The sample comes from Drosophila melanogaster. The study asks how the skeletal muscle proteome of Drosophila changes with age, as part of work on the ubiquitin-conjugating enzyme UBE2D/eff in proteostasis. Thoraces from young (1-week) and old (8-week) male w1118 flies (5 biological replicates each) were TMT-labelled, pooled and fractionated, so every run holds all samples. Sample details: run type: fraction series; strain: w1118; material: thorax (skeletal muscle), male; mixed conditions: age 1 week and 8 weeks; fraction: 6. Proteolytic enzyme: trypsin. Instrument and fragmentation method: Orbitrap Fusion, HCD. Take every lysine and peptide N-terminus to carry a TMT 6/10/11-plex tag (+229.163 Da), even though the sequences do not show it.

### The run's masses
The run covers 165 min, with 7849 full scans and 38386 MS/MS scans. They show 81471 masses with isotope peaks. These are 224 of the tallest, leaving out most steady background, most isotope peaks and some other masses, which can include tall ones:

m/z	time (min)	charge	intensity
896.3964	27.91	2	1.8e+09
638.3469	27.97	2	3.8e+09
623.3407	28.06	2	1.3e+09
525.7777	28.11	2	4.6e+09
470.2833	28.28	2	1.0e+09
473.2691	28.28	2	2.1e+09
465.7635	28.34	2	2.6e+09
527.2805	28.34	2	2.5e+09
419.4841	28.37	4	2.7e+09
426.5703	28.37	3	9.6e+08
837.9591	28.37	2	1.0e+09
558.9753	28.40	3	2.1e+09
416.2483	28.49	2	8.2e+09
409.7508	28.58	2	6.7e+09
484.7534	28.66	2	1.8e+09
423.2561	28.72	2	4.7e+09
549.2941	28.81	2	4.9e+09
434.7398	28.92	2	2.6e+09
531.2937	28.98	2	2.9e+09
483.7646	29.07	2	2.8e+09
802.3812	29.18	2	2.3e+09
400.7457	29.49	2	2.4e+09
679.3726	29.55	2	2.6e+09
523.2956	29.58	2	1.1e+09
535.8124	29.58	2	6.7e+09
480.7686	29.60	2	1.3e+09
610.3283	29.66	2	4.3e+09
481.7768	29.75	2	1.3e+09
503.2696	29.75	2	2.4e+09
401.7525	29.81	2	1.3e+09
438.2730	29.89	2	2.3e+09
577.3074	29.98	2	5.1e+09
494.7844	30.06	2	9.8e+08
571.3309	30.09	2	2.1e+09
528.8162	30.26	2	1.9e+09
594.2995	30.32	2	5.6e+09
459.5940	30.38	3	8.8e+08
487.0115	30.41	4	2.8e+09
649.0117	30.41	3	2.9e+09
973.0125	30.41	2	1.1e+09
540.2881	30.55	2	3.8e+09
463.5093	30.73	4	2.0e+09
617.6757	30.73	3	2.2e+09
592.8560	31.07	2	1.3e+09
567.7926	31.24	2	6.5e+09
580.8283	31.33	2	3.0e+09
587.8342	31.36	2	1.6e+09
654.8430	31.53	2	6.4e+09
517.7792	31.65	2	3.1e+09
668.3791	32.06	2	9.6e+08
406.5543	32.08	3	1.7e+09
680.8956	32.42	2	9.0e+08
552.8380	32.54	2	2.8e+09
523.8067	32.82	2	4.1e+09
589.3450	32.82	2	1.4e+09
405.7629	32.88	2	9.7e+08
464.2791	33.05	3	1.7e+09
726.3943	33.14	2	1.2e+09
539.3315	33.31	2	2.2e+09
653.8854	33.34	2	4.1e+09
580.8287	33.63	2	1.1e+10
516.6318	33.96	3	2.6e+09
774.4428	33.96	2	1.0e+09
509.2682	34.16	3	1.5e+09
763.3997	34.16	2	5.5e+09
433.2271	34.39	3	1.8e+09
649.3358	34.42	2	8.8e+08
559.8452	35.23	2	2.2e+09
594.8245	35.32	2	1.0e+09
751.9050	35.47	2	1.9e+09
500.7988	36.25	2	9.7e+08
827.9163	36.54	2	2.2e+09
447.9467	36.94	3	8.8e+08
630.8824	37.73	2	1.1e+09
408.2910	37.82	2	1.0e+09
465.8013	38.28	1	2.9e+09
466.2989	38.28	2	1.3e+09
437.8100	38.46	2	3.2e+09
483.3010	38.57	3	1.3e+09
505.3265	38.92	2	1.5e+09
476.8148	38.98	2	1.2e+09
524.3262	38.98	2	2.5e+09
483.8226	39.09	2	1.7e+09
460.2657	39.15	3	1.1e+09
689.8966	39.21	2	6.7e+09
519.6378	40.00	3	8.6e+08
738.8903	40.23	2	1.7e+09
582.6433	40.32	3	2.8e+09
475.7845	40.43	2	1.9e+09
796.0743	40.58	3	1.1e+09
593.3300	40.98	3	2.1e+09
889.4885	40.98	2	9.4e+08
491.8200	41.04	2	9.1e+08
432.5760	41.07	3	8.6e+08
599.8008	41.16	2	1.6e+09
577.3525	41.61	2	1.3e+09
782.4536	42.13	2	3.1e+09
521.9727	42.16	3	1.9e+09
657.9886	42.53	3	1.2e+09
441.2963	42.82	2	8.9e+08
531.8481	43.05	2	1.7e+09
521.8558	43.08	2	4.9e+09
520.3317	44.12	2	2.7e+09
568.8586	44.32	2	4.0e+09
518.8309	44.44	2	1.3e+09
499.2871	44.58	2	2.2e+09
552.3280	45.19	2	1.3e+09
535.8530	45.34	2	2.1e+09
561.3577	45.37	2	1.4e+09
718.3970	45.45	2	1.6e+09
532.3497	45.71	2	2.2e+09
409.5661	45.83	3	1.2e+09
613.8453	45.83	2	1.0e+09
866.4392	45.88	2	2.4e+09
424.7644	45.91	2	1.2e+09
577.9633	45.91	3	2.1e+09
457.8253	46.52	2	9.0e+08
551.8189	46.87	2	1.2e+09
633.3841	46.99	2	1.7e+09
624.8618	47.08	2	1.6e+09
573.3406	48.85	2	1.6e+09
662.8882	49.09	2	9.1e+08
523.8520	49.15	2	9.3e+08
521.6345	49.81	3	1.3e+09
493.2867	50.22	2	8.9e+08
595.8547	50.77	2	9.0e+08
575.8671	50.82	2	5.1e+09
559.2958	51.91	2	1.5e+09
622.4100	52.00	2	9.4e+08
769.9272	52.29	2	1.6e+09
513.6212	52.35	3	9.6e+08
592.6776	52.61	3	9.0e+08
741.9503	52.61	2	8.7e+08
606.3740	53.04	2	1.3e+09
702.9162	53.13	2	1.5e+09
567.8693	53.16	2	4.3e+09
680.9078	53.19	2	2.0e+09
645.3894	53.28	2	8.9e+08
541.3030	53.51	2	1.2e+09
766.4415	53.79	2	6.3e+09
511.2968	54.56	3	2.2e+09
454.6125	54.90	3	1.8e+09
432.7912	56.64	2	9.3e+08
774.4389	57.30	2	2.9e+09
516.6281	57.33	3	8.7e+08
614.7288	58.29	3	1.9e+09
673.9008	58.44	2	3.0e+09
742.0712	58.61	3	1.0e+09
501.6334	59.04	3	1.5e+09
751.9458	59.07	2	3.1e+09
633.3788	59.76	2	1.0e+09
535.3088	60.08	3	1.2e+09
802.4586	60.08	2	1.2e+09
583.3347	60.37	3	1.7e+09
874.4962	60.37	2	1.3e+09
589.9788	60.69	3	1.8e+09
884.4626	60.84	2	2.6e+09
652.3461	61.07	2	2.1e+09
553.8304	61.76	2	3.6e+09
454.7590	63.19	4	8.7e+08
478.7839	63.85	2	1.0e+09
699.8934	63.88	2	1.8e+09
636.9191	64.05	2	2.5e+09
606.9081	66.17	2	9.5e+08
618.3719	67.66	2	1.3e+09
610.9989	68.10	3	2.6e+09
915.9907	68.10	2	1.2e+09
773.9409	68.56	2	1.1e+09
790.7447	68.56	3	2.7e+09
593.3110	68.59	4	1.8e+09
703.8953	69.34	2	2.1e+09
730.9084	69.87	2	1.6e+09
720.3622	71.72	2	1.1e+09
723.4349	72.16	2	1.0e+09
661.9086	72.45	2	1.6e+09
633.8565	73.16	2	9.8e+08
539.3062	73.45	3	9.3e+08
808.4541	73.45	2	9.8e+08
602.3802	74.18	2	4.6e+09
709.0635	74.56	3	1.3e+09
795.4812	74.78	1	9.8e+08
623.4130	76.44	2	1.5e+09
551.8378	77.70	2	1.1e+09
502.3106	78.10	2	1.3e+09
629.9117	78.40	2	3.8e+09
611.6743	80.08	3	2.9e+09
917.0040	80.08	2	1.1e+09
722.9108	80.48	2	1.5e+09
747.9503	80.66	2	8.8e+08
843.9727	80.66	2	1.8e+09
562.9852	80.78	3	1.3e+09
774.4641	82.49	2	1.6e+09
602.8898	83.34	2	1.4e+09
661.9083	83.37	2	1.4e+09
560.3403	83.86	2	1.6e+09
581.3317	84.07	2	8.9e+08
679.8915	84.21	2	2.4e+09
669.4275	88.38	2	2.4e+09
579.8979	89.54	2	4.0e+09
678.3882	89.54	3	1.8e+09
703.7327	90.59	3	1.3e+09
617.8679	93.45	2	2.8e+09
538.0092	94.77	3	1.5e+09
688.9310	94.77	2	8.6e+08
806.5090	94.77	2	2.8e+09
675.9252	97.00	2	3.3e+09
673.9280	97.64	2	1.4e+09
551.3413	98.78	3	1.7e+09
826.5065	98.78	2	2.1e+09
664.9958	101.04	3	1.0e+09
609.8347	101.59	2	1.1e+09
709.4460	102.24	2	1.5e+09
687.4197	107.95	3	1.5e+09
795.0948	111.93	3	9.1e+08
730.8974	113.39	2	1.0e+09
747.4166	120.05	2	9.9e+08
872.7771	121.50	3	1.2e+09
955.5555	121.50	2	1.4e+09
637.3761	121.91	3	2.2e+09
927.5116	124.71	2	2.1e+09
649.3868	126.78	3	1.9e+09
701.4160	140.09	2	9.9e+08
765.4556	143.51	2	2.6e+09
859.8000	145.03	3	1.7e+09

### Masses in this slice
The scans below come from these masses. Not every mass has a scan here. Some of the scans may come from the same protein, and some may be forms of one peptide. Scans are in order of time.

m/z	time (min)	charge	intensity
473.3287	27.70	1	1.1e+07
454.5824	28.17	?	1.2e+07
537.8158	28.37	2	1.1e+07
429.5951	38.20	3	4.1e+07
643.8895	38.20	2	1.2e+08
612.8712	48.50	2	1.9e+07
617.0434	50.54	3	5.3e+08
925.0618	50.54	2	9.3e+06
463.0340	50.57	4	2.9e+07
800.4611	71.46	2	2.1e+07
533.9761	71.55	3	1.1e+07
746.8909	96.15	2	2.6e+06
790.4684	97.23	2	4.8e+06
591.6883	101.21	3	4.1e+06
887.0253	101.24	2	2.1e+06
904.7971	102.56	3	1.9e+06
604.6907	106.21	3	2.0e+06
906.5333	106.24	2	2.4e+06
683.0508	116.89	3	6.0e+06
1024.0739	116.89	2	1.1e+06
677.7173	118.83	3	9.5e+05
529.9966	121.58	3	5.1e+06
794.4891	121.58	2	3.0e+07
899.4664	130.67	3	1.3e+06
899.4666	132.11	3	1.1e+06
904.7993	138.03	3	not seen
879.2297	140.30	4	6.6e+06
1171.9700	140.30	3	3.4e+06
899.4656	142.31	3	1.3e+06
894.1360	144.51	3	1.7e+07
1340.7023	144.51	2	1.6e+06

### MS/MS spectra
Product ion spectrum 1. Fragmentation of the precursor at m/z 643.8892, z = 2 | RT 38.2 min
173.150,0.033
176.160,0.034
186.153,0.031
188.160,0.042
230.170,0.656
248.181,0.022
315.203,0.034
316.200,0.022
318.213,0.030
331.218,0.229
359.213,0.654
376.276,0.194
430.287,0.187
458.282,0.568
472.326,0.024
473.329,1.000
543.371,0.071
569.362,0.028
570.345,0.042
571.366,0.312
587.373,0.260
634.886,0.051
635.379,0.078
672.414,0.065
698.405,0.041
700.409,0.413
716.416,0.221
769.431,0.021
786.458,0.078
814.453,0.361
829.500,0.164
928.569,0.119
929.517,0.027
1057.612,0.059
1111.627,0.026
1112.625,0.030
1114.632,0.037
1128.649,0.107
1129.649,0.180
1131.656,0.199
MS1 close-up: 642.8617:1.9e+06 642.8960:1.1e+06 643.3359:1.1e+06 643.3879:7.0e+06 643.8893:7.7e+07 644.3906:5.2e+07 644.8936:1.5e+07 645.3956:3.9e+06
Plausible peptides:
#1 EVIENPK [0.99]
Explained peaks: y2 = 473.329, intact tag = 230.170, b1 = 359.213, b2 = 458.282, b4 = 700.409, b5 = 814.453, b3 = 571.366, y3 = 587.373, a1 = 331.218, y4 = 716.416, y1 = 376.276, a2 = 430.287, y5 = 829.500, y6 = 928.569, precursor-NH3^2 = 635.379, a5 = 786.458, a3 = 543.371, a4 = 672.414, precursor-H2O^2 = 634.886, y3-NH3 = 570.345, y4-H2O = 698.405, y3-H2O = 569.362

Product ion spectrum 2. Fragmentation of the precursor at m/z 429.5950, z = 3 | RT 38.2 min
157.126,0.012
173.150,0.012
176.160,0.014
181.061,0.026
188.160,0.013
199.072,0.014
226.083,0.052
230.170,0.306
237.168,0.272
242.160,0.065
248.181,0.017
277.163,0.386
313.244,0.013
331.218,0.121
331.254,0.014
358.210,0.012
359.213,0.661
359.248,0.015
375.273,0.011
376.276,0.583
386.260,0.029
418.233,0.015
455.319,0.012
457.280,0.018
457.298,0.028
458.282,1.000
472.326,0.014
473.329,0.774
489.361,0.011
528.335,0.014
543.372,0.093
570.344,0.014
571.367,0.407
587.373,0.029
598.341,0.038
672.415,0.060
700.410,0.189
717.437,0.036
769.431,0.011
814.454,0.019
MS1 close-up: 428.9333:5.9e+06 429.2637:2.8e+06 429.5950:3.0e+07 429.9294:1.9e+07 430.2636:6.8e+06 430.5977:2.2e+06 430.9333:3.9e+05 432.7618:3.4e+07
The same neutral mass as scan 1, at another charge and at about the same time. Shared peaks include that scan's b1, b2, b3, b4, b5, y1, y2 and y3.
Plausible peptides:
#1 EVIENPK [0.98]
Explained peaks: b2 = 458.282, y2 = 473.329, b1 = 359.213, y1 = 376.276, b3 = 571.367, intact tag = 230.170, y2^2 = 237.168, b4 = 700.410, a1 = 331.218, a3 = 543.372, a4 = 672.415, y3 = 587.373, b5 = 814.454, y1-NH3 = 359.248, y3-NH3 = 570.344, y2-H2O = 455.319

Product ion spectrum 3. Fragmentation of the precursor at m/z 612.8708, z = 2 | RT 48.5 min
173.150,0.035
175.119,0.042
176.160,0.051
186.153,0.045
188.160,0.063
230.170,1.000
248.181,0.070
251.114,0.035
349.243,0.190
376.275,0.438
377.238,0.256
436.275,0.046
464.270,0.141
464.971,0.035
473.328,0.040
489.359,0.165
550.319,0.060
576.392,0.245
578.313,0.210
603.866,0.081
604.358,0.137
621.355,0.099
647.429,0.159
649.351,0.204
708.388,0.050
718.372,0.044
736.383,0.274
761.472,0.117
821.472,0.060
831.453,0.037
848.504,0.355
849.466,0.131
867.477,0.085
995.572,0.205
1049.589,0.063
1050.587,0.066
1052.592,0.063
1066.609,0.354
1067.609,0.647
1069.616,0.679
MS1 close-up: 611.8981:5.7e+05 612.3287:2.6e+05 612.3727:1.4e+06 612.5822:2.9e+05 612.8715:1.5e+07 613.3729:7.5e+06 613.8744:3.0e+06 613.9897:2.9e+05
Plausible peptides:
#1 FSNASLK [0.99]
Explained peaks: intact tag = 230.170, y1 = 376.275, y6 = 848.504, b5 = 736.383, b1 = 377.238, y3 = 576.392, b3 = 578.313, b4 = 649.351, a1 = 349.243, y2 = 489.359, y4 = 647.429, b2 = 464.270, precursor-NH3^2 = 604.358, b6 = 849.466, y5 = 761.472, a4 = 621.355, precursor-H2O^2 = 603.866, a6 = 821.472, a3 = 550.319, a5 = 708.388, a2 = 436.275, b5-H2O = 718.372, b6-H2O = 831.453

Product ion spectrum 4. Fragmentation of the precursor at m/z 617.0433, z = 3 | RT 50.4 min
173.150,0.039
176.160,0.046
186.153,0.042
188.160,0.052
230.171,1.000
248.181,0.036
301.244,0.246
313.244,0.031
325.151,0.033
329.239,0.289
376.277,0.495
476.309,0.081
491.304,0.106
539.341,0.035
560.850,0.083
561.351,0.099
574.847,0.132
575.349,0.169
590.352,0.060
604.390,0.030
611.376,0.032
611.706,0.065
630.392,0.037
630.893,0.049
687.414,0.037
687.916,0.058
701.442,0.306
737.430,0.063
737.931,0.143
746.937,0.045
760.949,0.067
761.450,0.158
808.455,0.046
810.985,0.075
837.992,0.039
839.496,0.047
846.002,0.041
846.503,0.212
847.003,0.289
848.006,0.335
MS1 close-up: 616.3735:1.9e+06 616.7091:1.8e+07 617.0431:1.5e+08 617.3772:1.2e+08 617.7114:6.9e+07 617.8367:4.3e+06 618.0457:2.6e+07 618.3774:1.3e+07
Plausible peptides:
#1 VFNGSGKPIDK [0.99]
Explained peaks: intact tag = 230.171, y1 = 376.277, y4 = 701.442, b1 = 329.239, a1 = 301.244, b7^2 13C = 575.349, b7^2 = 574.847, y2 = 491.304, b2 = 476.309, y10^2 = 760.949, precursor-NH3^3 13C = 611.706, b10^2 = 737.430, b3 = 590.352, y9^2 13C = 687.916, y8^2 13C = 630.893, y9^2 = 687.414, y8^2 = 630.392, precursor-NH3^3 = 611.376, y3 = 604.390

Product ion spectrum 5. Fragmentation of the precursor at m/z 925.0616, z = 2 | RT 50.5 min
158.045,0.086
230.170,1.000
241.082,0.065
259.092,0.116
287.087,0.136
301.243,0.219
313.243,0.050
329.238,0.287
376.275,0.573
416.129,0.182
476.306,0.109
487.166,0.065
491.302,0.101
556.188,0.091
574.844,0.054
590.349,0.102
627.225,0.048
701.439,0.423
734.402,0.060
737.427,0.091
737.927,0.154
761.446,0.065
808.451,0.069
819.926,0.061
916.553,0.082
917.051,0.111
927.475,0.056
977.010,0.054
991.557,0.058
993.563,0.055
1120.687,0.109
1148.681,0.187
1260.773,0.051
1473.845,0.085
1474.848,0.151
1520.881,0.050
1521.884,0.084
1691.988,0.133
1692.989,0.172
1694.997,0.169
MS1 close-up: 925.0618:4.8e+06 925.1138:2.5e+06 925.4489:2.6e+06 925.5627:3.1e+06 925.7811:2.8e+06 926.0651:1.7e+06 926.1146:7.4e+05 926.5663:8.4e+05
Same neutral mass as scan 4, in a different charge state and at about the same time. The peaks in common include that scan's b1, b2, b3, b7^2, b10^2, y1, y2 and y4.
Plausible peptides:
#1 VFNGSGKPIDK [0.99]
Explained peaks: intact tag = 230.170, y1 = 376.275, y4 = 701.439, b1 = 329.238, a1 = 301.243, b7 = 1148.681, b10^2 13C = 737.927, b10 13C = 1474.848, precursor-NH3^2 13C = 917.051, a7 = 1120.687, b2 = 476.306, b3 = 590.349, y2 = 491.302, b10^2 = 737.427, b10 = 1473.845, y10 13C = 1521.884, precursor-NH3^2 = 916.553, b5 = 734.402, b7^2 = 574.844, y10 = 1520.881

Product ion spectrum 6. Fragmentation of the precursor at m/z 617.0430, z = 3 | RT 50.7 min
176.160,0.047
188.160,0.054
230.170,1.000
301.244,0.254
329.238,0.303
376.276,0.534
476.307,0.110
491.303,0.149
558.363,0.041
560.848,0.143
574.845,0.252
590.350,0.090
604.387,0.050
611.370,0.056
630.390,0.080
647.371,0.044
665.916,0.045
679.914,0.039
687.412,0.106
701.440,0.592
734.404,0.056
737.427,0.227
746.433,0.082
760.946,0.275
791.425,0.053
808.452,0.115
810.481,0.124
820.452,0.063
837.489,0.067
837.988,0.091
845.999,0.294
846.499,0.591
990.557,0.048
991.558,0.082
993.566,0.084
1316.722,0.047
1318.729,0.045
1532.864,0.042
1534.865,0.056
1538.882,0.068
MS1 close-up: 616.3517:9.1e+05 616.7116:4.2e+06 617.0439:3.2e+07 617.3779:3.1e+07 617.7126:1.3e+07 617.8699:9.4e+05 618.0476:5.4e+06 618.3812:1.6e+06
The same precursor as scan 4 and at about the same time. Recurring here: scan 4's b10^2, y1, y2, y3, y4, y8^2, y9^2 and y10^2.
Plausible peptides:
#1 VFNGSGKPIDK [0.99]
Explained peaks: intact tag = 230.170, y4 = 701.440, y1 = 376.276, b1 = 329.238, y10^2 = 760.946, a1 = 301.244, b7^2 = 574.845, b10^2 = 737.427, y2 = 491.303, b2 = 476.307, y9^2 = 687.412, b3 = 590.350, y8^2 = 630.390, precursor-NH3^3 = 611.370, b5 = 734.404, b6 = 791.425, y3 = 604.387, b4 = 647.371, y6^2 = 558.363, b9^2 = 679.914

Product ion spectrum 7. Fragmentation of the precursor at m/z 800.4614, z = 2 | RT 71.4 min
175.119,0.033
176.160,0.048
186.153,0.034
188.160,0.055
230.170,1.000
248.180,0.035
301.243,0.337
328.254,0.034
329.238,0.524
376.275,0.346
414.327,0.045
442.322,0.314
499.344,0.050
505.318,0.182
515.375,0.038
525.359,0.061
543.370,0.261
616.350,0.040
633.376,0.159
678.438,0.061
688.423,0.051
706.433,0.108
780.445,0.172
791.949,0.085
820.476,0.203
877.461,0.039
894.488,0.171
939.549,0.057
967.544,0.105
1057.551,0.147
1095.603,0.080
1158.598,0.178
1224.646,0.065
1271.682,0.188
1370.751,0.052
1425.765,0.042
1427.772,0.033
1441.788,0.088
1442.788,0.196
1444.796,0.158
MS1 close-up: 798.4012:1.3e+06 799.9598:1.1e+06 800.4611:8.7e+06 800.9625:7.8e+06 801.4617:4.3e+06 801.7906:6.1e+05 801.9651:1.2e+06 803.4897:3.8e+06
Plausible peptides:
#1 VLTYNFQEK [0.99]
Explained peaks: intact tag = 230.170, b1 = 329.238, y1 = 376.275, a1 = 301.243, b2 = 442.322, b3 = 543.370, b5 = 820.476, y8 = 1271.682, y2 = 505.318, y7 = 1158.598, y4 = 780.445, y5 = 894.488, y3 = 633.376, y6 = 1057.551, b4 = 706.433, b6 = 967.544, precursor-NH3^2 = 791.949, b7 = 1095.603, b8 = 1224.646, a4 = 678.438, b3-H2O = 525.359, a6 = 939.549, b4-H2O = 688.423, a2 = 414.327, y3-NH3 = 616.350, y5-NH3 = 877.461, a3 = 515.375

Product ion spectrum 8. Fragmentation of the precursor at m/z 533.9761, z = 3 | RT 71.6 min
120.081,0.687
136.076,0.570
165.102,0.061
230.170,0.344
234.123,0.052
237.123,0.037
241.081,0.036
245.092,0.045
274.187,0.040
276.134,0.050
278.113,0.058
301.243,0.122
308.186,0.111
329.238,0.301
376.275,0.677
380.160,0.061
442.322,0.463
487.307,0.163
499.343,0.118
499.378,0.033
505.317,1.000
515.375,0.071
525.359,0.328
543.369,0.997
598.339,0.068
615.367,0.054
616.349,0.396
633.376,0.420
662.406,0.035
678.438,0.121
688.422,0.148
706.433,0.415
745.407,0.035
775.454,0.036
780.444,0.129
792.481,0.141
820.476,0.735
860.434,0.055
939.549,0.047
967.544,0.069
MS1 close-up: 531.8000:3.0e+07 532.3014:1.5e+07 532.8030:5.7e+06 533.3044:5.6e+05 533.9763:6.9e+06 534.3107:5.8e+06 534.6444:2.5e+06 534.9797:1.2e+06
Same neutral mass as scan 7, at another charge and at about the same time. The peaks in common include scan 7's b3, b4, b5, b6, y1, y2, y3 and y4.
Plausible peptides:
#1 VLTYNFQEK [0.99]
Explained peaks: y2 = 505.317, b3 = 543.369, b5 = 820.476, F immonium = 120.081, y1 = 376.275, Y immonium = 136.076, b2 = 442.322, y3 = 633.376, b4 = 706.433, y3-NH3 = 616.349, intact tag = 230.170, b3-H2O = 525.359, b1 = 329.238, y2-H2O = 487.307, b4-H2O = 688.422, a5 = 792.481, y4 = 780.444, a1 = 301.243, a4 = 678.438, y3-H2O^2 = 308.186, a3 = 515.375, b6 = 967.544, YN internal = 278.113, y3-H2O = 615.367, FQ internal = 276.134, a6 = 939.549

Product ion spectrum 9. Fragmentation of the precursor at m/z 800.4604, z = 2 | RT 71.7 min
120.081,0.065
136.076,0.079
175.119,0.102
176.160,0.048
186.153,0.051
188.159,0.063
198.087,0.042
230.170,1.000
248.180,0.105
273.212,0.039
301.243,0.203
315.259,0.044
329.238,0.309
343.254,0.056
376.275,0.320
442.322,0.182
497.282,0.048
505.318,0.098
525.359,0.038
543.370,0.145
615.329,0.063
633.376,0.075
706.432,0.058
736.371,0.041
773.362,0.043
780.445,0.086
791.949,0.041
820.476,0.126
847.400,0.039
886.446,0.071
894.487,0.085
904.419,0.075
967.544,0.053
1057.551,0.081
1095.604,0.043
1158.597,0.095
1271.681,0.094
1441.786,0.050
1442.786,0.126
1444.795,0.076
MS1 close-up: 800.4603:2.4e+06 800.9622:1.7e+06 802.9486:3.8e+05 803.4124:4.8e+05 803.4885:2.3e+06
The same neutral mass as scan 8, at another charge and at about the same time. Recurring here: scan 8's b3, b4, b5, b6, y1, y2, y3 and y4.
Plausible peptides:
#1 VLTYNFQEK [0.99]
Explained peaks: intact tag = 230.170, y1 = 376.275, b1 = 329.238, a1 = 301.243, b2 = 442.322, b3 = 543.370, b5 = 820.476, y2 = 505.318, y7 = 1158.597, y8 = 1271.681, y4 = 780.445, y5 = 894.487, y6 = 1057.551, Y immonium = 136.076, y3 = 633.376, F immonium = 120.081, b4 = 706.432, b6 = 967.544, b7 = 1095.604, precursor-NH3^2 = 791.949, b3-H2O = 525.359

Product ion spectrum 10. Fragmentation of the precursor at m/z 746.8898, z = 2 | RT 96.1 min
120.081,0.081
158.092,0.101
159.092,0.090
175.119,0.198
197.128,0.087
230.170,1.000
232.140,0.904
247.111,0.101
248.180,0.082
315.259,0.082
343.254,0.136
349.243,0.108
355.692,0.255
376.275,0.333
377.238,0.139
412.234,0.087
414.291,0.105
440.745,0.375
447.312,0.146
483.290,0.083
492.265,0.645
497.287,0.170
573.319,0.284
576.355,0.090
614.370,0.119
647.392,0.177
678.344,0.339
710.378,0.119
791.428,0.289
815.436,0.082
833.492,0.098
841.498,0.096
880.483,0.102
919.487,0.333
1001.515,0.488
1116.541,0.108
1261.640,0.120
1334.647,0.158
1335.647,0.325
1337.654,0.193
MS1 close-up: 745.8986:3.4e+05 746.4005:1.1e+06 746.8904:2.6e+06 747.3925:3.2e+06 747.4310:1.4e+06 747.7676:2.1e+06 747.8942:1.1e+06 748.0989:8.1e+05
Plausible peptides:
#1 FDWLQINDGR [0.99]
Explained peaks: intact tag = 230.170, y2 = 232.140, b2 = 492.265, y8 = 1001.515, b3 = 678.344, b5 = 919.487, b4 = 791.428, y1 = 175.119, b1 = 377.238, b8 = 1261.640, a1 = 349.243, y9 = 1116.541, y1-NH3 = 158.092, W immonium = 159.092, y7 = 815.436, F immonium = 120.081

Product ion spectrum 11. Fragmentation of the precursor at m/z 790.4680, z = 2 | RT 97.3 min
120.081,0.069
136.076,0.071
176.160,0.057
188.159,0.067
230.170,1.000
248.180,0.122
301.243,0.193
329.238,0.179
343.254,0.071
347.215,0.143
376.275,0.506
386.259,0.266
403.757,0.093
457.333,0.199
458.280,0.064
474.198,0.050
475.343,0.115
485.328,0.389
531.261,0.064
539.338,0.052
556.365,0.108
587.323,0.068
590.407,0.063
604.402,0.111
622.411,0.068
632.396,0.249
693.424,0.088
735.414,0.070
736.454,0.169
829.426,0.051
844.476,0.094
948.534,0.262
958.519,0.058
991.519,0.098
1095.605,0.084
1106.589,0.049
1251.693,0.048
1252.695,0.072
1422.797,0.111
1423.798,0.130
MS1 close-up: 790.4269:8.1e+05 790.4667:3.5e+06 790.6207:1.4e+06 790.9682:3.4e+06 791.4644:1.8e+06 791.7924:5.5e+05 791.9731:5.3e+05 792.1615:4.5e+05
Plausible peptides:
#1 VGVFPDNFVK [0.99]
Explained peaks: intact tag = 230.170, y1 = 376.275, b3 = 485.328, b2 = 386.259, y6 = 948.534, b4 = 632.396, a3 = 457.333, a1 = 301.243, b1 = 329.238, y4 = 736.454, y2 = 475.343, y3-H2O = 604.402, b6 = 844.476, y7 = 1095.605, y9 13C = 1252.695, F immonium = 120.081, y3 = 622.411, b7 = 958.519, FPDN internal = 474.198, y9 = 1251.693

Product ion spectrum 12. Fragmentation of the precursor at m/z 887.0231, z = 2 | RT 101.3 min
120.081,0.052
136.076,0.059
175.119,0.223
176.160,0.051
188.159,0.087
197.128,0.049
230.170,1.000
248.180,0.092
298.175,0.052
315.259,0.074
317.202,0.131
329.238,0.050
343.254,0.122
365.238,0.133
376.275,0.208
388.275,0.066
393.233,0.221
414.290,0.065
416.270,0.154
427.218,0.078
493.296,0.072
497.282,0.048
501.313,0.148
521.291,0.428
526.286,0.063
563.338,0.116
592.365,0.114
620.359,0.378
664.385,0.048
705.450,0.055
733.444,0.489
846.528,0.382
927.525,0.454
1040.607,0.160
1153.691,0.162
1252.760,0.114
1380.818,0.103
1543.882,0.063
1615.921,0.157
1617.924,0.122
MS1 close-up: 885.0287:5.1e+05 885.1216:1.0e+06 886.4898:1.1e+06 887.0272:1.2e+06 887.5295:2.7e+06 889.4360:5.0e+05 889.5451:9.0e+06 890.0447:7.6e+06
Plausible peptides:
#1 YQVLIPVTEVQVR [0.99]
Explained peaks: intact tag = 230.170, b4 = 733.444, y8 = 927.525, b2 = 521.291, b5 = 846.528, b3 = 620.359, y1 = 175.119, b1 = 393.233, y10 = 1153.691, y9 = 1040.607, y4 = 501.313, a1 = 365.238, a3 = 592.365, y11 = 1252.760, y12 = 1380.818, PVTE internal = 427.218, a2 = 493.296, PVTEV internal = 526.286, Y immonium = 136.076, a4 = 705.450, PVT internal = 298.175, PV internal = 197.128

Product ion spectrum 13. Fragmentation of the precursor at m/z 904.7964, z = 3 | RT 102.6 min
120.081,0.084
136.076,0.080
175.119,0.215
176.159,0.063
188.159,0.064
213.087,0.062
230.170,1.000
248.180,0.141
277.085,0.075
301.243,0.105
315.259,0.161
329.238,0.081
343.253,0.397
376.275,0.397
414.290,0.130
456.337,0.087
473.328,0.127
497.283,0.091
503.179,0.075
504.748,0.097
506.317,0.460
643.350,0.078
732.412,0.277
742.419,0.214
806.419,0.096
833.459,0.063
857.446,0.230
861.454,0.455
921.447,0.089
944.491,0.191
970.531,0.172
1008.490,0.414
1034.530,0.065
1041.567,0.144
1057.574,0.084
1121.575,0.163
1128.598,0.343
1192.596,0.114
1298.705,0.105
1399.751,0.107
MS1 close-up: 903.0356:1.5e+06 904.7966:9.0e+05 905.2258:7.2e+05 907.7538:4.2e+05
Plausible peptides:
#1 IYPEEM(ox)IQTGISAIDVM(ox)NSIAR [0.99]
Explained peaks: intact tag = 230.170, b2 = 506.317, b5 = 861.454, b6 = 1008.490, b1 = 343.253, y11-CH4SO = 1128.598, b4 = 732.412, y8-CH4SO = 857.446, y1 = 175.119, y7-CH4SO = 742.419, b6-CH4SO = 944.491, y9-CH4SO = 970.531, b7 = 1121.575, a1 = 315.259, y10-CH4SO = 1041.567, y11 = 1192.596, y14-CH4SO = 1399.751, y13-CH4SO = 1298.705, y7 = 806.419, y8 = 921.447, b7-CH4SO = 1057.574, Y immonium = 136.076, y6-CH4SO = 643.350, EM(ox) internal = 277.085, PEEM(ox) internal = 503.179, y9 = 1034.530, a5 = 833.459

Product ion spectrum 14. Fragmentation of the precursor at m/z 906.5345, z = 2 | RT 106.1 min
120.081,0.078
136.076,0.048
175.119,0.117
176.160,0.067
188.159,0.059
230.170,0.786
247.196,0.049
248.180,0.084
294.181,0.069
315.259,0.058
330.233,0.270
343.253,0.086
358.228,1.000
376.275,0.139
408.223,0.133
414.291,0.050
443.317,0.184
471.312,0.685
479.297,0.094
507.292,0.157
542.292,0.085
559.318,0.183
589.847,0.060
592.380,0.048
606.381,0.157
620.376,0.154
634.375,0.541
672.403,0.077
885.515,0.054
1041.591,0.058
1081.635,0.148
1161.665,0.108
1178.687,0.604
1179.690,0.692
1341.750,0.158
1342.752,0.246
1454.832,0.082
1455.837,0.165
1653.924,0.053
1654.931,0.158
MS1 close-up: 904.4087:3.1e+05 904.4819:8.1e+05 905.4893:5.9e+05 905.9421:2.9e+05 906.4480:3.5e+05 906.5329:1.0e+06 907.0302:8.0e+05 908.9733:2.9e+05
Plausible peptides:
#1 QIYPPVNVLPSLSR [0.99]
Explained peaks: b1 = 358.228, intact tag = 230.170, y11 13C = 1179.690, b2 = 471.312, y11 = 1178.687, b3 = 634.375, a1 = 330.233, y12 13C = 1342.752, a2 = 443.317, y5 = 559.318, y12 = 1341.750, PPVNV internal = 507.292, a3 = 606.381, PPVNVL internal = 620.376, y10 = 1081.635, PPVN internal = 408.223, y1 = 175.119, y11-NH3 = 1161.665, y5-NH3 = 542.292, y13 = 1454.832, y6 = 672.403, PPV internal = 294.181, y11^2 = 589.847, b7 = 1041.591, y8 = 885.515, Y immonium = 136.076

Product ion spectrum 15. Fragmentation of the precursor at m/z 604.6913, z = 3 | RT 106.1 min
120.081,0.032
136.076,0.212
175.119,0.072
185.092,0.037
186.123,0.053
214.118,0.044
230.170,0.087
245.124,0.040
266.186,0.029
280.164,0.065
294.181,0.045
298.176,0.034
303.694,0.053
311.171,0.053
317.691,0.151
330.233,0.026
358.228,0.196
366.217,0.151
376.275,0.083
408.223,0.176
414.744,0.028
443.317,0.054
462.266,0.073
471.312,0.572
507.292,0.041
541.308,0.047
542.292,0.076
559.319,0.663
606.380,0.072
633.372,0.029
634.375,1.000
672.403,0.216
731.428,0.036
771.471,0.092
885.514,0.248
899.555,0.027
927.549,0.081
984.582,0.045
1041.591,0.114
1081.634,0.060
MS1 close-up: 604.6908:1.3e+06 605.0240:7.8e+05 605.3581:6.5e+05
The same neutral mass as scan 14, in a different charge state and at about the same time. The peaks in common include scan 14's b2, b3, b7, y1, y5, y6, y8 and y10.
Plausible peptides:
#1 QIYPPVNVLPSLSR [0.99]
Explained peaks: b3 = 634.375, y5 = 559.319, b2 = 471.312, y8 = 885.514, y6 = 672.403, Y immonium = 136.076, b1 = 358.228, PPVN internal = 408.223, b7 = 1041.591, y7 = 771.471, intact tag = 230.170, b6 = 927.549, y5-NH3 = 542.292, y4 = 462.266, y1 = 175.119, a3 = 606.380, y5^2 = 280.164, y10 = 1081.634, a2 = 443.317, PVN internal = 311.171, VN-CO internal = 186.123, y5-H2O = 541.308, PPV internal = 294.181, y9 = 984.582, VN internal = 214.118, PPVNV internal = 507.292, y2-NH3 = 245.124, PS internal = 185.092, b4 = 731.428, LPS internal = 298.176, a6 = 899.555, a1 = 330.233

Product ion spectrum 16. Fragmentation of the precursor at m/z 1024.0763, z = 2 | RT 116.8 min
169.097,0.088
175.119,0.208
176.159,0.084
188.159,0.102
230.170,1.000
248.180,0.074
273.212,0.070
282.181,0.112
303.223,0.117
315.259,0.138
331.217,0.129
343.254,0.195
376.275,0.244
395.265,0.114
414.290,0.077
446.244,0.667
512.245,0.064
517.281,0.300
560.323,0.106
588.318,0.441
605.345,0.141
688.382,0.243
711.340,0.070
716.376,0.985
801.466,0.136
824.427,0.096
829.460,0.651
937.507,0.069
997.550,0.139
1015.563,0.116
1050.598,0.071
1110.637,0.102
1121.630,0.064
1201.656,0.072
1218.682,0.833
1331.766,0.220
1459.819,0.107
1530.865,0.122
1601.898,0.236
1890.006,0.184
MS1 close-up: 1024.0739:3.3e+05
Plausible peptides:
#1 TDAAQLPALIIQASSYR [0.99]
Explained peaks: intact tag = 230.170, b5 = 716.376, y11 = 1218.682, b2 = 446.244, b6 = 829.460, b4 = 588.318, b3 = 517.281, a5 = 688.382, y15 = 1601.898, y12 = 1331.766, y1 = 175.119, b8 = 997.550, a6 = 801.466, b1 = 331.217, y14 = 1530.865, a1 = 303.223, precursor-NH3^2 = 1015.563, LPAL internal = 395.265, LPA internal = 282.181, y13 = 1459.819, a4 = 560.323, b9 = 1110.637, y7 = 824.427, PA internal = 169.097, y11-NH3 = 1201.656, y9 = 1050.598, y6 = 711.340, y8 = 937.507, y4 = 512.245, y10 = 1121.630

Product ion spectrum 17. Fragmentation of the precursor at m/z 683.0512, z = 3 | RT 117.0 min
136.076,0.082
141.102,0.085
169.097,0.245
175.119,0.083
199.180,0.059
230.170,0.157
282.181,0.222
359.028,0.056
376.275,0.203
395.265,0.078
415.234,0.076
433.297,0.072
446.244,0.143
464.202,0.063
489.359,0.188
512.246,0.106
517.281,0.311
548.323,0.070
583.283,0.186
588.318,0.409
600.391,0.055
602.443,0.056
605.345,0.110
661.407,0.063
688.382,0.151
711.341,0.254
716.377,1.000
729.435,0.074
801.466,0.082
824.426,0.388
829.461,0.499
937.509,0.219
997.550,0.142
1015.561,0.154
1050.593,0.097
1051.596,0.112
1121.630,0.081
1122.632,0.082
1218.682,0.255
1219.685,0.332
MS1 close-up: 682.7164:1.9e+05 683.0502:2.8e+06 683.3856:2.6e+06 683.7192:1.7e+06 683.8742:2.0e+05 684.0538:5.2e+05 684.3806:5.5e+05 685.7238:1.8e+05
Same neutral mass as scan 16, in a different charge state and at about the same time. Recurring here: scan 16's y1, y4, y6, y7, y8, y9, y10 and y11.
Plausible peptides:
#1 TDAAQLPALIIQASSYR [0.99]
Explained peaks: b5 = 716.377, b6 = 829.461, b4 = 588.318, y7 = 824.426, y11 13C = 1219.685, b3 = 517.281, y11 = 1218.682, y6 = 711.341, PA internal = 169.097, LPA internal = 282.181, y8 = 937.509, y5 = 583.283, intact tag = 230.170, a5 = 688.382, b2 = 446.244, b8 = 997.550, y9 13C = 1051.596, y4 = 512.246, y9 = 1050.593, PA-CO internal = 141.102, y1 = 175.119, a6 = 801.466, y10 13C = 1122.632, Y immonium = 136.076, y10 = 1121.630, LPAL internal = 395.265

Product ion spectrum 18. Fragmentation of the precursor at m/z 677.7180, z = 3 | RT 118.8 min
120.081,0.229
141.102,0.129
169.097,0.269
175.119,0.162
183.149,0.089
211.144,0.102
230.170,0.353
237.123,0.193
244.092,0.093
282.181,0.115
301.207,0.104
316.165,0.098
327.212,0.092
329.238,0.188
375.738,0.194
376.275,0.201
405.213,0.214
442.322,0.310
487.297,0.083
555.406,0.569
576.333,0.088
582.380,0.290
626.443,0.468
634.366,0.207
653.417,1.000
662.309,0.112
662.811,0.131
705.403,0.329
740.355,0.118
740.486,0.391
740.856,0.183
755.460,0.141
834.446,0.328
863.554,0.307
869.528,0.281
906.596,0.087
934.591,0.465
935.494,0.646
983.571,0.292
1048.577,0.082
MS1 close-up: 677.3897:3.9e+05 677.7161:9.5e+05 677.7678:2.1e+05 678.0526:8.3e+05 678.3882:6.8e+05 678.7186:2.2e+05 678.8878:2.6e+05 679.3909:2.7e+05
Plausible peptides:
#1 VLLANENITEAFQIAR [0.99]
Explained peaks: y8 = 935.494, b3 = 555.406, b4 = 626.443, b5 = 740.486, intact tag = 230.170, y6 = 705.403, y7 = 834.446, b2 = 442.322, b7 = 983.571, b6 = 869.528, F immonium = 120.081, y5 = 634.366, b1 = 329.238, y1 = 175.119, NE internal = 244.092, y4 = 487.297, y9 = 1048.577

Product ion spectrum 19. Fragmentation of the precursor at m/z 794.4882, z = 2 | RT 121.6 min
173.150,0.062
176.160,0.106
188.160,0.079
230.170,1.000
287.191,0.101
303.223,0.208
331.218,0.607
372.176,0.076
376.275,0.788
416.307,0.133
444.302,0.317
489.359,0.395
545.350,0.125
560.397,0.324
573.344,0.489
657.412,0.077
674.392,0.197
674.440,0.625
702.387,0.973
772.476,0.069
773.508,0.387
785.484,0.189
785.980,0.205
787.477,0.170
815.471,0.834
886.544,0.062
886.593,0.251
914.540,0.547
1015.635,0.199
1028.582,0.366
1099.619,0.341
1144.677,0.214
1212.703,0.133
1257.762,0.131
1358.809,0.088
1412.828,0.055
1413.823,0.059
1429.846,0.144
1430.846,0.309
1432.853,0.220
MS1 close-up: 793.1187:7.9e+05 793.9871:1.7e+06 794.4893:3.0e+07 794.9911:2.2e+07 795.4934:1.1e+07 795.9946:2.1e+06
Plausible peptides:
#1 TIEELVNALK [0.99]
Explained peaks: intact tag = 230.170, b4 = 702.387, b5 = 815.471, y1 = 376.275, y4 = 674.440, b1 = 331.218, b6 = 914.540, b3 = 573.344, y2 = 489.359, y5 = 773.508, b7 = 1028.582, b8 = 1099.619, y3 = 560.397, b2 = 444.302, y6 = 886.593, y8 = 1144.677, a1 = 303.223, precursor-NH3^2 = 785.980, y7 = 1015.635, a4 = 674.392, precursor-H2O^2 = 785.484, a5 = 787.477, a2 = 416.307, b9 = 1212.703, y9 = 1257.762, a3 = 545.350, y4-NH3 = 657.412, IEE internal = 372.176, a6 = 886.544

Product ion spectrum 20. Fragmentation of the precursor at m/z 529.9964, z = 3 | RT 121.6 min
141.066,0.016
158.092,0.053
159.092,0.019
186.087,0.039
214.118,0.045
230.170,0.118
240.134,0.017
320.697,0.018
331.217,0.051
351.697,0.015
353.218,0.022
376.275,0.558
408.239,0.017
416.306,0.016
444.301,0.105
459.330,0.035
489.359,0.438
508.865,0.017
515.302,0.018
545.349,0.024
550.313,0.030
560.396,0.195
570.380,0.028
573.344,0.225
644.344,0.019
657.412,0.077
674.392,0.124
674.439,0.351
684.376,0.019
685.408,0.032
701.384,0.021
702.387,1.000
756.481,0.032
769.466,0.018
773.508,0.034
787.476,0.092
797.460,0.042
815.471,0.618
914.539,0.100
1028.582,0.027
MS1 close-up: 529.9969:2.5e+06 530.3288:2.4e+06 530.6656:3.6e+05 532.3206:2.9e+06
The same neutral mass as scan 19, at another charge and at about the same time. The peaks in common include scan 19's b5, b6, b7, y1, y2, y3, y4 and y5.
Plausible peptides:
#1 TIEELVNALK [0.99]
Explained peaks: b4 = 702.387, b5 = 815.471, y1 = 376.275, y2 = 489.359, y4 = 674.439, b3 = 573.344, y3 = 560.396, a4 = 674.392, intact tag = 230.170, b2 = 444.301, b6 = 914.539, a5 = 787.476, y4-NH3 = 657.412, NA-CO internal = 158.092, b1 = 331.217, VN internal = 214.118, b5-H2O = 797.460, NA internal = 186.087, y5 = 773.508, y5-NH3 = 756.481, b7 = 1028.582, a3 = 545.349, b4-H2O = 684.376, a2 = 416.306

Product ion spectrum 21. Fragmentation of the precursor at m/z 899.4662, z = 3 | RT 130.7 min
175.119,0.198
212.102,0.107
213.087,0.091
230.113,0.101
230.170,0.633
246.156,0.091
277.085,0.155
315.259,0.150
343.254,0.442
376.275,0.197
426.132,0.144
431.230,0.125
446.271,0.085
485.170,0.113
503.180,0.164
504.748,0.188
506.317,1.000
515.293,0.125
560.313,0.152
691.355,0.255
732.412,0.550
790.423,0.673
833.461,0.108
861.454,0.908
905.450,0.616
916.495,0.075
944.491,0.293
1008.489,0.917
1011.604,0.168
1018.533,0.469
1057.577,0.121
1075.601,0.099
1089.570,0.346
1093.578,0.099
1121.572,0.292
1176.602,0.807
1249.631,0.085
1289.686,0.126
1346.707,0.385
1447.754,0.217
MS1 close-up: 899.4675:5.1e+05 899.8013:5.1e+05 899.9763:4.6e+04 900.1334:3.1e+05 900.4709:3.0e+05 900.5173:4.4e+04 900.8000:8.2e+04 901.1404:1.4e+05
Against scan 13, this peptide measures about 15.99 Da lighter. Shared peaks include that scan's b1, b2, b4, b5, b6, b7 and y1. Shifted by that mass: that scan's y7 to 790.423, y8 to 905.450, y9 to 1018.533, y11 to 1176.602.
Plausible peptides:
#1 IYPEEM(ox)IQTGISAIDVMNSIAR [0.99]
Explained peaks: b2 = 506.317, b6 = 1008.489, b5 = 861.454, y11 = 1176.602, y7 = 790.423, intact tag = 230.170, y8 = 905.450, b4 = 732.412, y9 = 1018.533, b1 = 343.254, y13 = 1346.707, y10 = 1089.570, b6-CH4SO = 944.491, b7 = 1121.572, y6 = 691.355, y14 = 1447.754, y1 = 175.119, PEEM(ox) internal = 503.180, EM(ox) internal = 277.085, y5 = 560.313, a1 = 315.259, y12 = 1289.686, b7-CH4SO = 1057.577, a5 = 833.461, QT-H2O internal = 212.102, QT internal = 230.113, a7 = 1093.578, y2 = 246.156, b8 = 1249.631, y4 = 446.271

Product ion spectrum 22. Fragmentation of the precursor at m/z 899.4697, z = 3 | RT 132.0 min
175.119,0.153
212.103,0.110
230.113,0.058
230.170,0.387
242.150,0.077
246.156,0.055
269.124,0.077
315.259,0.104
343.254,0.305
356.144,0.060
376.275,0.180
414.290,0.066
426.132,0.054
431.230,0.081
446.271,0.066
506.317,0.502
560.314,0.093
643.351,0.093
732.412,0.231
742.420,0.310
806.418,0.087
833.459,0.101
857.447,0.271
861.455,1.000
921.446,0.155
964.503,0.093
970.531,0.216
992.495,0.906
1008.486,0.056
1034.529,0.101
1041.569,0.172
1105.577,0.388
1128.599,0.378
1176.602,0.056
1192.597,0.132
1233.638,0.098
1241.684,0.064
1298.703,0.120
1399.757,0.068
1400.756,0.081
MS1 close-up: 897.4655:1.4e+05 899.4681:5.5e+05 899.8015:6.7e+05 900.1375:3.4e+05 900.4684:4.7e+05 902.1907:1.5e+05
The same precursor as scan 21. A modification may sit on another residue here, which would move the fragments between the two sites. Shared peaks include scan 21's b1, b2, b4, b5, y1, y2, y4 and y5.
Plausible peptides:
#1 IYPEEMIQTGISAIDVM(ox)NSIAR [0.99]
Explained peaks: b5 = 861.455, b6 = 992.495, b2 = 506.317, b7 = 1105.577, intact tag = 230.170, y11-CH4SO = 1128.599, y7-CH4SO = 742.420, b1 = 343.254, y8-CH4SO = 857.447, b4 = 732.412, y9-CH4SO = 970.531, y10-CH4SO = 1041.569, y8 = 921.446, y1 = 175.119, y11 = 1192.597, y13-CH4SO = 1298.703, QT-H2O internal = 212.103, a1 = 315.259, y9 = 1034.529, a5 = 833.459, b8 = 1233.638, a6 = 964.503, y6-CH4SO = 643.351, y5 = 560.314, y7 = 806.418, y14-CH4SO 13C = 1400.756, IQ internal = 242.150, y14-CH4SO = 1399.757, y4 = 446.271, y12-CH4SO = 1241.684, PEE internal = 356.144, QT internal = 230.113, y2 = 246.156

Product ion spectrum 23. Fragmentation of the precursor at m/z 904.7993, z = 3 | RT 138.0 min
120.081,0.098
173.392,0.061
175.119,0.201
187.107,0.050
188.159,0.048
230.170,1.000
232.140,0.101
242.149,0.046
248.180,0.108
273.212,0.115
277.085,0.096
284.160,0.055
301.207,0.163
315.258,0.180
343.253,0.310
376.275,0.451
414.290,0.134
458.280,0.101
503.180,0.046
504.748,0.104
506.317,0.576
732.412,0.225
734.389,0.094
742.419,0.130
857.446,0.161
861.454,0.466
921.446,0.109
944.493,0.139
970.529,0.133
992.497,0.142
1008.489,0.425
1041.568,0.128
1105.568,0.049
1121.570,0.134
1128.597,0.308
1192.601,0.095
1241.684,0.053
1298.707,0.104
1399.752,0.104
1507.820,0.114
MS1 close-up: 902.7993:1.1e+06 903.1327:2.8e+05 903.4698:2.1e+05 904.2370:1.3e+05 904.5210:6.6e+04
The same precursor as scan 13, but 35 min later. Recurring here: scan 13's b2, b4, b5, b6, b7, y1, y8 and y11.
Plausible peptides:
#1 IYPEEM(ox)IQTGISAIDVM(ox)NSIAR [0.90]
Explained peaks: intact tag = 230.170, b2 = 506.317, b5 = 861.454, b6 = 1008.489, b1 = 343.253, y11-CH4SO = 1128.597, b4 = 732.412, y1 = 175.119, a1 = 315.258, y8-CH4SO = 857.446, b6-CH4SO = 944.493, b7 = 1121.570, y9-CH4SO = 970.529, y7-CH4SO = 742.419, y10-CH4SO = 1041.568, y8 = 921.446, y13-CH4SO = 1298.707, y14-CH4SO = 1399.752, y11 = 1192.601, y12-CH4SO = 1241.684, y10 = 1105.568, PEEM(ox) internal = 503.180

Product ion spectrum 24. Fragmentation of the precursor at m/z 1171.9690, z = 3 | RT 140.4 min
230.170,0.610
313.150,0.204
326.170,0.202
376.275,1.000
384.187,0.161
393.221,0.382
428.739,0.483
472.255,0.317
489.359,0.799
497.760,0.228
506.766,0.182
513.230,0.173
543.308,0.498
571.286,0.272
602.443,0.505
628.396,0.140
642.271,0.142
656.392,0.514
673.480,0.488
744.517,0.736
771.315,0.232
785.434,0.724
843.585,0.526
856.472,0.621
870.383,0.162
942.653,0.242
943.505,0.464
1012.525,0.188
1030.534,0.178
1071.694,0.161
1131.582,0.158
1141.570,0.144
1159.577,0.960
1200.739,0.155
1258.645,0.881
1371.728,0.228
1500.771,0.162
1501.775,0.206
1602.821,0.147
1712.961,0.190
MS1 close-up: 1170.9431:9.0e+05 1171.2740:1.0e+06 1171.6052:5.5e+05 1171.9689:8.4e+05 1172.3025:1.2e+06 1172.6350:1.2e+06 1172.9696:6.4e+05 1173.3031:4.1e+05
Plausible peptides:
#1 GQQIEASSEVIETVTPSQAEEEVVAAIIK [0.99]
Explained peaks: y1 = 376.275, b9 = 1159.577, b10 = 1258.645, y2 = 489.359, y5 = 744.517, b5 = 785.434, b6 = 856.472, intact tag = 230.170, y6 = 843.585, b4 = 656.392, y3 = 602.443, b3 = 543.308, y4 = 673.480, b7 = 943.505, y7 = 942.653, b11 = 1371.728, b12 13C = 1501.775, PSQ internal = 313.150, y14 = 1712.961, b8-H2O = 1012.525, b8 = 1030.534, PSQAE internal = 513.230, b12 = 1500.771, PSQA internal = 384.187, y8 = 1071.694, a9 = 1131.582, y9 = 1200.739, b9-H2O = 1141.570, PSQAEE internal = 642.271, a4 = 628.396

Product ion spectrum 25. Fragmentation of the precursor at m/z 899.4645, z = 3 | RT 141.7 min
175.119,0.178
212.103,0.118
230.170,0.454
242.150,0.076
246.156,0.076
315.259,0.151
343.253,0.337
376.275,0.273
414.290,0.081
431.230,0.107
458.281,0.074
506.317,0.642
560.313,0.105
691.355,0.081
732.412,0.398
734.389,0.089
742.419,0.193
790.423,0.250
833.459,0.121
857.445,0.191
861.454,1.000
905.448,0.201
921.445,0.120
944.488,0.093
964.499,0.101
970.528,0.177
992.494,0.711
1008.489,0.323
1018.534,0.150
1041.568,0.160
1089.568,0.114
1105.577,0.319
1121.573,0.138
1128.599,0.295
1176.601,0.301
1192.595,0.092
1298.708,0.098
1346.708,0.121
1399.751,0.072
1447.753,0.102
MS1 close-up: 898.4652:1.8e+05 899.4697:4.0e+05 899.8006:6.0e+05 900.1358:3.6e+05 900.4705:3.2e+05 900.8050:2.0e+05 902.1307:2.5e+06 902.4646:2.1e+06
Same precursor as scan 21, but 11 min later. Recurring here: that scan's y6, y7, y8, y9, y10, y11, y13 and y14.
Plausible peptides:
#1 IYPEEM(ox)IQTGISAIDVMNSIAR [0.99]
Explained peaks: b5 = 861.454, b2 = 506.317, intact tag = 230.170, b4 = 732.412, b1 = 343.253, b6 = 1008.489, y11 = 1176.601, y7 = 790.423, y8 = 905.448, y1 = 175.119, a1 = 315.259, y9 = 1018.534, b7 = 1121.573, y13 = 1346.708, a5 = 833.459, y10 = 1089.568, y5 = 560.313, y14 = 1447.753, b6-CH4SO = 944.488, y6 = 691.355, IQ internal = 242.150, y2 = 246.156

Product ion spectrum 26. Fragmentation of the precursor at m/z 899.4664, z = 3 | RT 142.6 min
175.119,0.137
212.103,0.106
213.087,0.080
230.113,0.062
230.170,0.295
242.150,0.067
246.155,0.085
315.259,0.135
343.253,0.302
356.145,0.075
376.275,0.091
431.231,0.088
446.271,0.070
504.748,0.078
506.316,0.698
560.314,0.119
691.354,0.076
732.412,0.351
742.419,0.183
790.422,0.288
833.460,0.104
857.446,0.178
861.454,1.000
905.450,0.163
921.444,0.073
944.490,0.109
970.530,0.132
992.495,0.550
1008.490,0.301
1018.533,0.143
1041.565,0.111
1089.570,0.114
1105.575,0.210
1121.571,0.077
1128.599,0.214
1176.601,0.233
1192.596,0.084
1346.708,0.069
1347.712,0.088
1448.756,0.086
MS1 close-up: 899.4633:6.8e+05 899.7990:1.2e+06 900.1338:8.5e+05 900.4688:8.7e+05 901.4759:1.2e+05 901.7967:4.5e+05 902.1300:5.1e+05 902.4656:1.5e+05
Same precursor as scan 21, but 12 min later. Recurring here: that scan's y5, y6, y7, y8, y9, y10, y11 and y13.
Plausible peptides:
#1 IYPEEM(ox)IQTGISAIDVMNSIAR [0.99]
Explained peaks: b5 = 861.454, b2 = 506.316, b4 = 732.412, b1 = 343.253, b6 = 1008.490, intact tag = 230.170, y7 = 790.422, y11 = 1176.601, y8 = 905.450, y9 = 1018.533, y1 = 175.119, a1 = 315.259, y5 = 560.314, y10 = 1089.570, b6-CH4SO = 944.490, QT-H2O internal = 212.103, a5 = 833.460, y13 13C = 1347.712, y2 = 246.155, b7 = 1121.571, y6 = 691.354, PEE internal = 356.145, y4 = 446.271, y13 = 1346.708, IQ internal = 242.150, QT internal = 230.113

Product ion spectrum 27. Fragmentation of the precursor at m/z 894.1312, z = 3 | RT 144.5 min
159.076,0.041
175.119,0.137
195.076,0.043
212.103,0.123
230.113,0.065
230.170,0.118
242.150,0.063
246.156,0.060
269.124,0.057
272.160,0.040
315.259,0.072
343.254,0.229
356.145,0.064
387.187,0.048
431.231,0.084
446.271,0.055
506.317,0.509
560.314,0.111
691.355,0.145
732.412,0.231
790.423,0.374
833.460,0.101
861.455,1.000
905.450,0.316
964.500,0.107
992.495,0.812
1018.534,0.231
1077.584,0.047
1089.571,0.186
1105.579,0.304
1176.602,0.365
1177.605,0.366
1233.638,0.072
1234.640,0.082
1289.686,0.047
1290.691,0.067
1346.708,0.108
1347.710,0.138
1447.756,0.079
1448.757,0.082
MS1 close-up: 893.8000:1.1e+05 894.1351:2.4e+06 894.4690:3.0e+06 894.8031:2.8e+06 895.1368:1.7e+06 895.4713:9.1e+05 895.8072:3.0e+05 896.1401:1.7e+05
Compared with scan 25, the neutral mass is about 16.00 Da lighter. Shared peaks include that scan's y6, y7, y8, y9, y10, y11, y13 and y14. Shifted by that mass: scan 25's b6 to 992.495, b7 to 1105.579.
Plausible peptides:
#1 IYPEEMIQTGISAIDVMNSIAR [0.99]
Explained peaks: b5 = 861.455, b6 = 992.495, b2 = 506.317, y7 = 790.423, y11 13C = 1177.605, y11 = 1176.602, y8 = 905.450, b7 = 1105.579, b4 = 732.412, y9 = 1018.534, b1 = 343.254, y10 = 1089.571, y6 = 691.355, y13 13C = 1347.710, y1 = 175.119, QT-H2O internal = 212.103, intact tag = 230.170, y5 = 560.314, y13 = 1346.708, a6 = 964.500, a5 = 833.460, y14 13C = 1448.757, b8 13C = 1234.640, y14 = 1447.756, b8 = 1233.638, a1 = 315.259, y12 13C = 1290.691, QT internal = 230.113, PEE internal = 356.145, IQ internal = 242.150, y2 = 246.156, y4 = 446.271, SAID internal = 387.187, y12 = 1289.686, a7 = 1077.584, TG internal = 159.076, TGI internal = 272.160

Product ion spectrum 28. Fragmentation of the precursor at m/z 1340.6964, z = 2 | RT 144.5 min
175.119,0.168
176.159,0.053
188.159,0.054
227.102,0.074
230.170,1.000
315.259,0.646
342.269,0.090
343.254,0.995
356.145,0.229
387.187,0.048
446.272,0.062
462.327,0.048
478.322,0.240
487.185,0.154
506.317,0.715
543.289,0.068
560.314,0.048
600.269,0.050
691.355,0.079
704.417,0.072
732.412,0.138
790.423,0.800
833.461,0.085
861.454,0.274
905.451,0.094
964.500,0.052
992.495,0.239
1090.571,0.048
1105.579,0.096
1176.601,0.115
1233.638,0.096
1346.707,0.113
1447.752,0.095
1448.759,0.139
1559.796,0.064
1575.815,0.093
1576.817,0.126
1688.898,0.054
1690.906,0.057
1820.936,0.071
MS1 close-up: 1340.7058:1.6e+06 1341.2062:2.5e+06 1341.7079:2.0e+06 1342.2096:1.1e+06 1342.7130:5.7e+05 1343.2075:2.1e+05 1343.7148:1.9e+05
Same neutral mass as scan 27, at another charge and at about the same time. Recurring here: that scan's y4, y5, y6, y7, y8, y11, y13 and y14.
Plausible peptides:
#1 IYPEEMIQTGISAIDVMNSIAR [0.99]
Explained peaks: intact tag = 230.170, b1 = 343.254, y7 = 790.423, b2 = 506.317, a1 = 315.259, b5 = 861.454, a2 = 478.322, b6 = 992.495, PEE internal = 356.145, y1 = 175.119, PEEM internal = 487.185, y14 13C = 1448.759, b4 = 732.412, y15 13C = 1576.817, y11 = 1176.601, y13 = 1346.707, b7 = 1105.579, b8 = 1233.638, y14 = 1447.752, y8 = 905.451, y15 = 1575.815, a5 = 833.461, y6 = 691.355, PE internal = 227.102, a4 = 704.417, y5-NH3 = 543.289, y4 = 446.272, y16 = 1688.898, a6 = 964.500, PEEMI internal = 600.269, SAID internal = 387.187, y5 = 560.314

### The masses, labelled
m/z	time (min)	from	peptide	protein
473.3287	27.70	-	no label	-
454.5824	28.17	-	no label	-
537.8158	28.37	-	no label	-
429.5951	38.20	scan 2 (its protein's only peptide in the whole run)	EVIENPK	Ugt37D1 (rests on one peptide)
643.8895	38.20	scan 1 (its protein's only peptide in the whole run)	EVIENPK	Ugt37D1 (rests on one peptide)
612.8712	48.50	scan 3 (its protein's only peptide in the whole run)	FSNASLK	Imp (rests on one peptide)
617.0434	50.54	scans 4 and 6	VFNGSGKPIDK	Vha55
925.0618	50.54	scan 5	VFNGSGKPIDK	Vha55
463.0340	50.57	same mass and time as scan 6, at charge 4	VFNGSGKPIDK	Vha55
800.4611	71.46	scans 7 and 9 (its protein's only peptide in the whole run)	VLTYNFQEK	Zinc carboxypeptidase A 1 (Q86P95) (rests on one peptide)
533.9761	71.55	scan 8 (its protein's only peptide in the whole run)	VLTYNFQEK	Zinc carboxypeptidase A 1 (Q86P95) (rests on one peptide)
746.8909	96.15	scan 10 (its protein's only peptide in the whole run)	FDWLQINDGR	Cubn (rests on one peptide)
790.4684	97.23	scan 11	VGVFPDNFVK	cindr
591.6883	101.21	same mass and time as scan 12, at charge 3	YQVLIPVTEVQVR	sif
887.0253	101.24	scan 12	YQVLIPVTEVQVR	sif
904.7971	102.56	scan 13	IYPEEM(ox)IQTGISAIDVM(ox)NSIAR	Vha55
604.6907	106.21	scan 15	QIYPPVNVLPSLSR	Vha55
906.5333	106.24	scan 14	QIYPPVNVLPSLSR	Vha55
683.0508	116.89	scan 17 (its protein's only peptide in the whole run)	TDAAQLPALIIQASSYR	LD45607p (Q7KTG0) (rests on one peptide)
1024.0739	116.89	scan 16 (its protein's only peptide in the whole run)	TDAAQLPALIIQASSYR	LD45607p (Q7KTG0) (rests on one peptide)
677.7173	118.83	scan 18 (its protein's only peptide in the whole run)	VLLANENITEAFQIAR	Elys (rests on one peptide)
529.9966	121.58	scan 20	TIEELVNALK	cindr
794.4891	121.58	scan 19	TIEELVNALK	cindr
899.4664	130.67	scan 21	IYPEEM(ox)IQTGISAIDVMNSIAR	Vha55
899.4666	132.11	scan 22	IYPEEMIQTGISAIDVM(ox)NSIAR	Vha55
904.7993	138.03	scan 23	IYPEEM(ox)IQTGISAIDVM(ox)NSIAR	Vha55
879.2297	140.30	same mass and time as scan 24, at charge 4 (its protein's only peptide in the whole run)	GQQIEASSEVIETVTPSQAEEEVVAAIIK	Akap200 (rests on one peptide)
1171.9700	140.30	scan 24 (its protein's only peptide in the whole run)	GQQIEASSEVIETVTPSQAEEEVVAAIIK	Akap200 (rests on one peptide)
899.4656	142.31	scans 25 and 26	IYPEEM(ox)IQTGISAIDVMNSIAR	Vha55
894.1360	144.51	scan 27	IYPEEMIQTGISAIDVMNSIAR	Vha55
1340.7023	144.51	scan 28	IYPEEMIQTGISAIDVMNSIAR	Vha55

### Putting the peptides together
- Scans 4, 5, 6, 13, 14, 15, 21, 22, 23, 25, 26, 27 and 28: 3 peptides of V-type proton ATPase subunit B (Vha55, P31409). These scans cover residues 110-120, 143-164 and 367-380 of its 490 residues.
- Scans 11, 19 and 20: 2 peptides of CIN85 and CD2AP related, isoform J (cindr, A0A0B4KI34). These scans cover residues 301-310 and 909-918 of its 941 residues.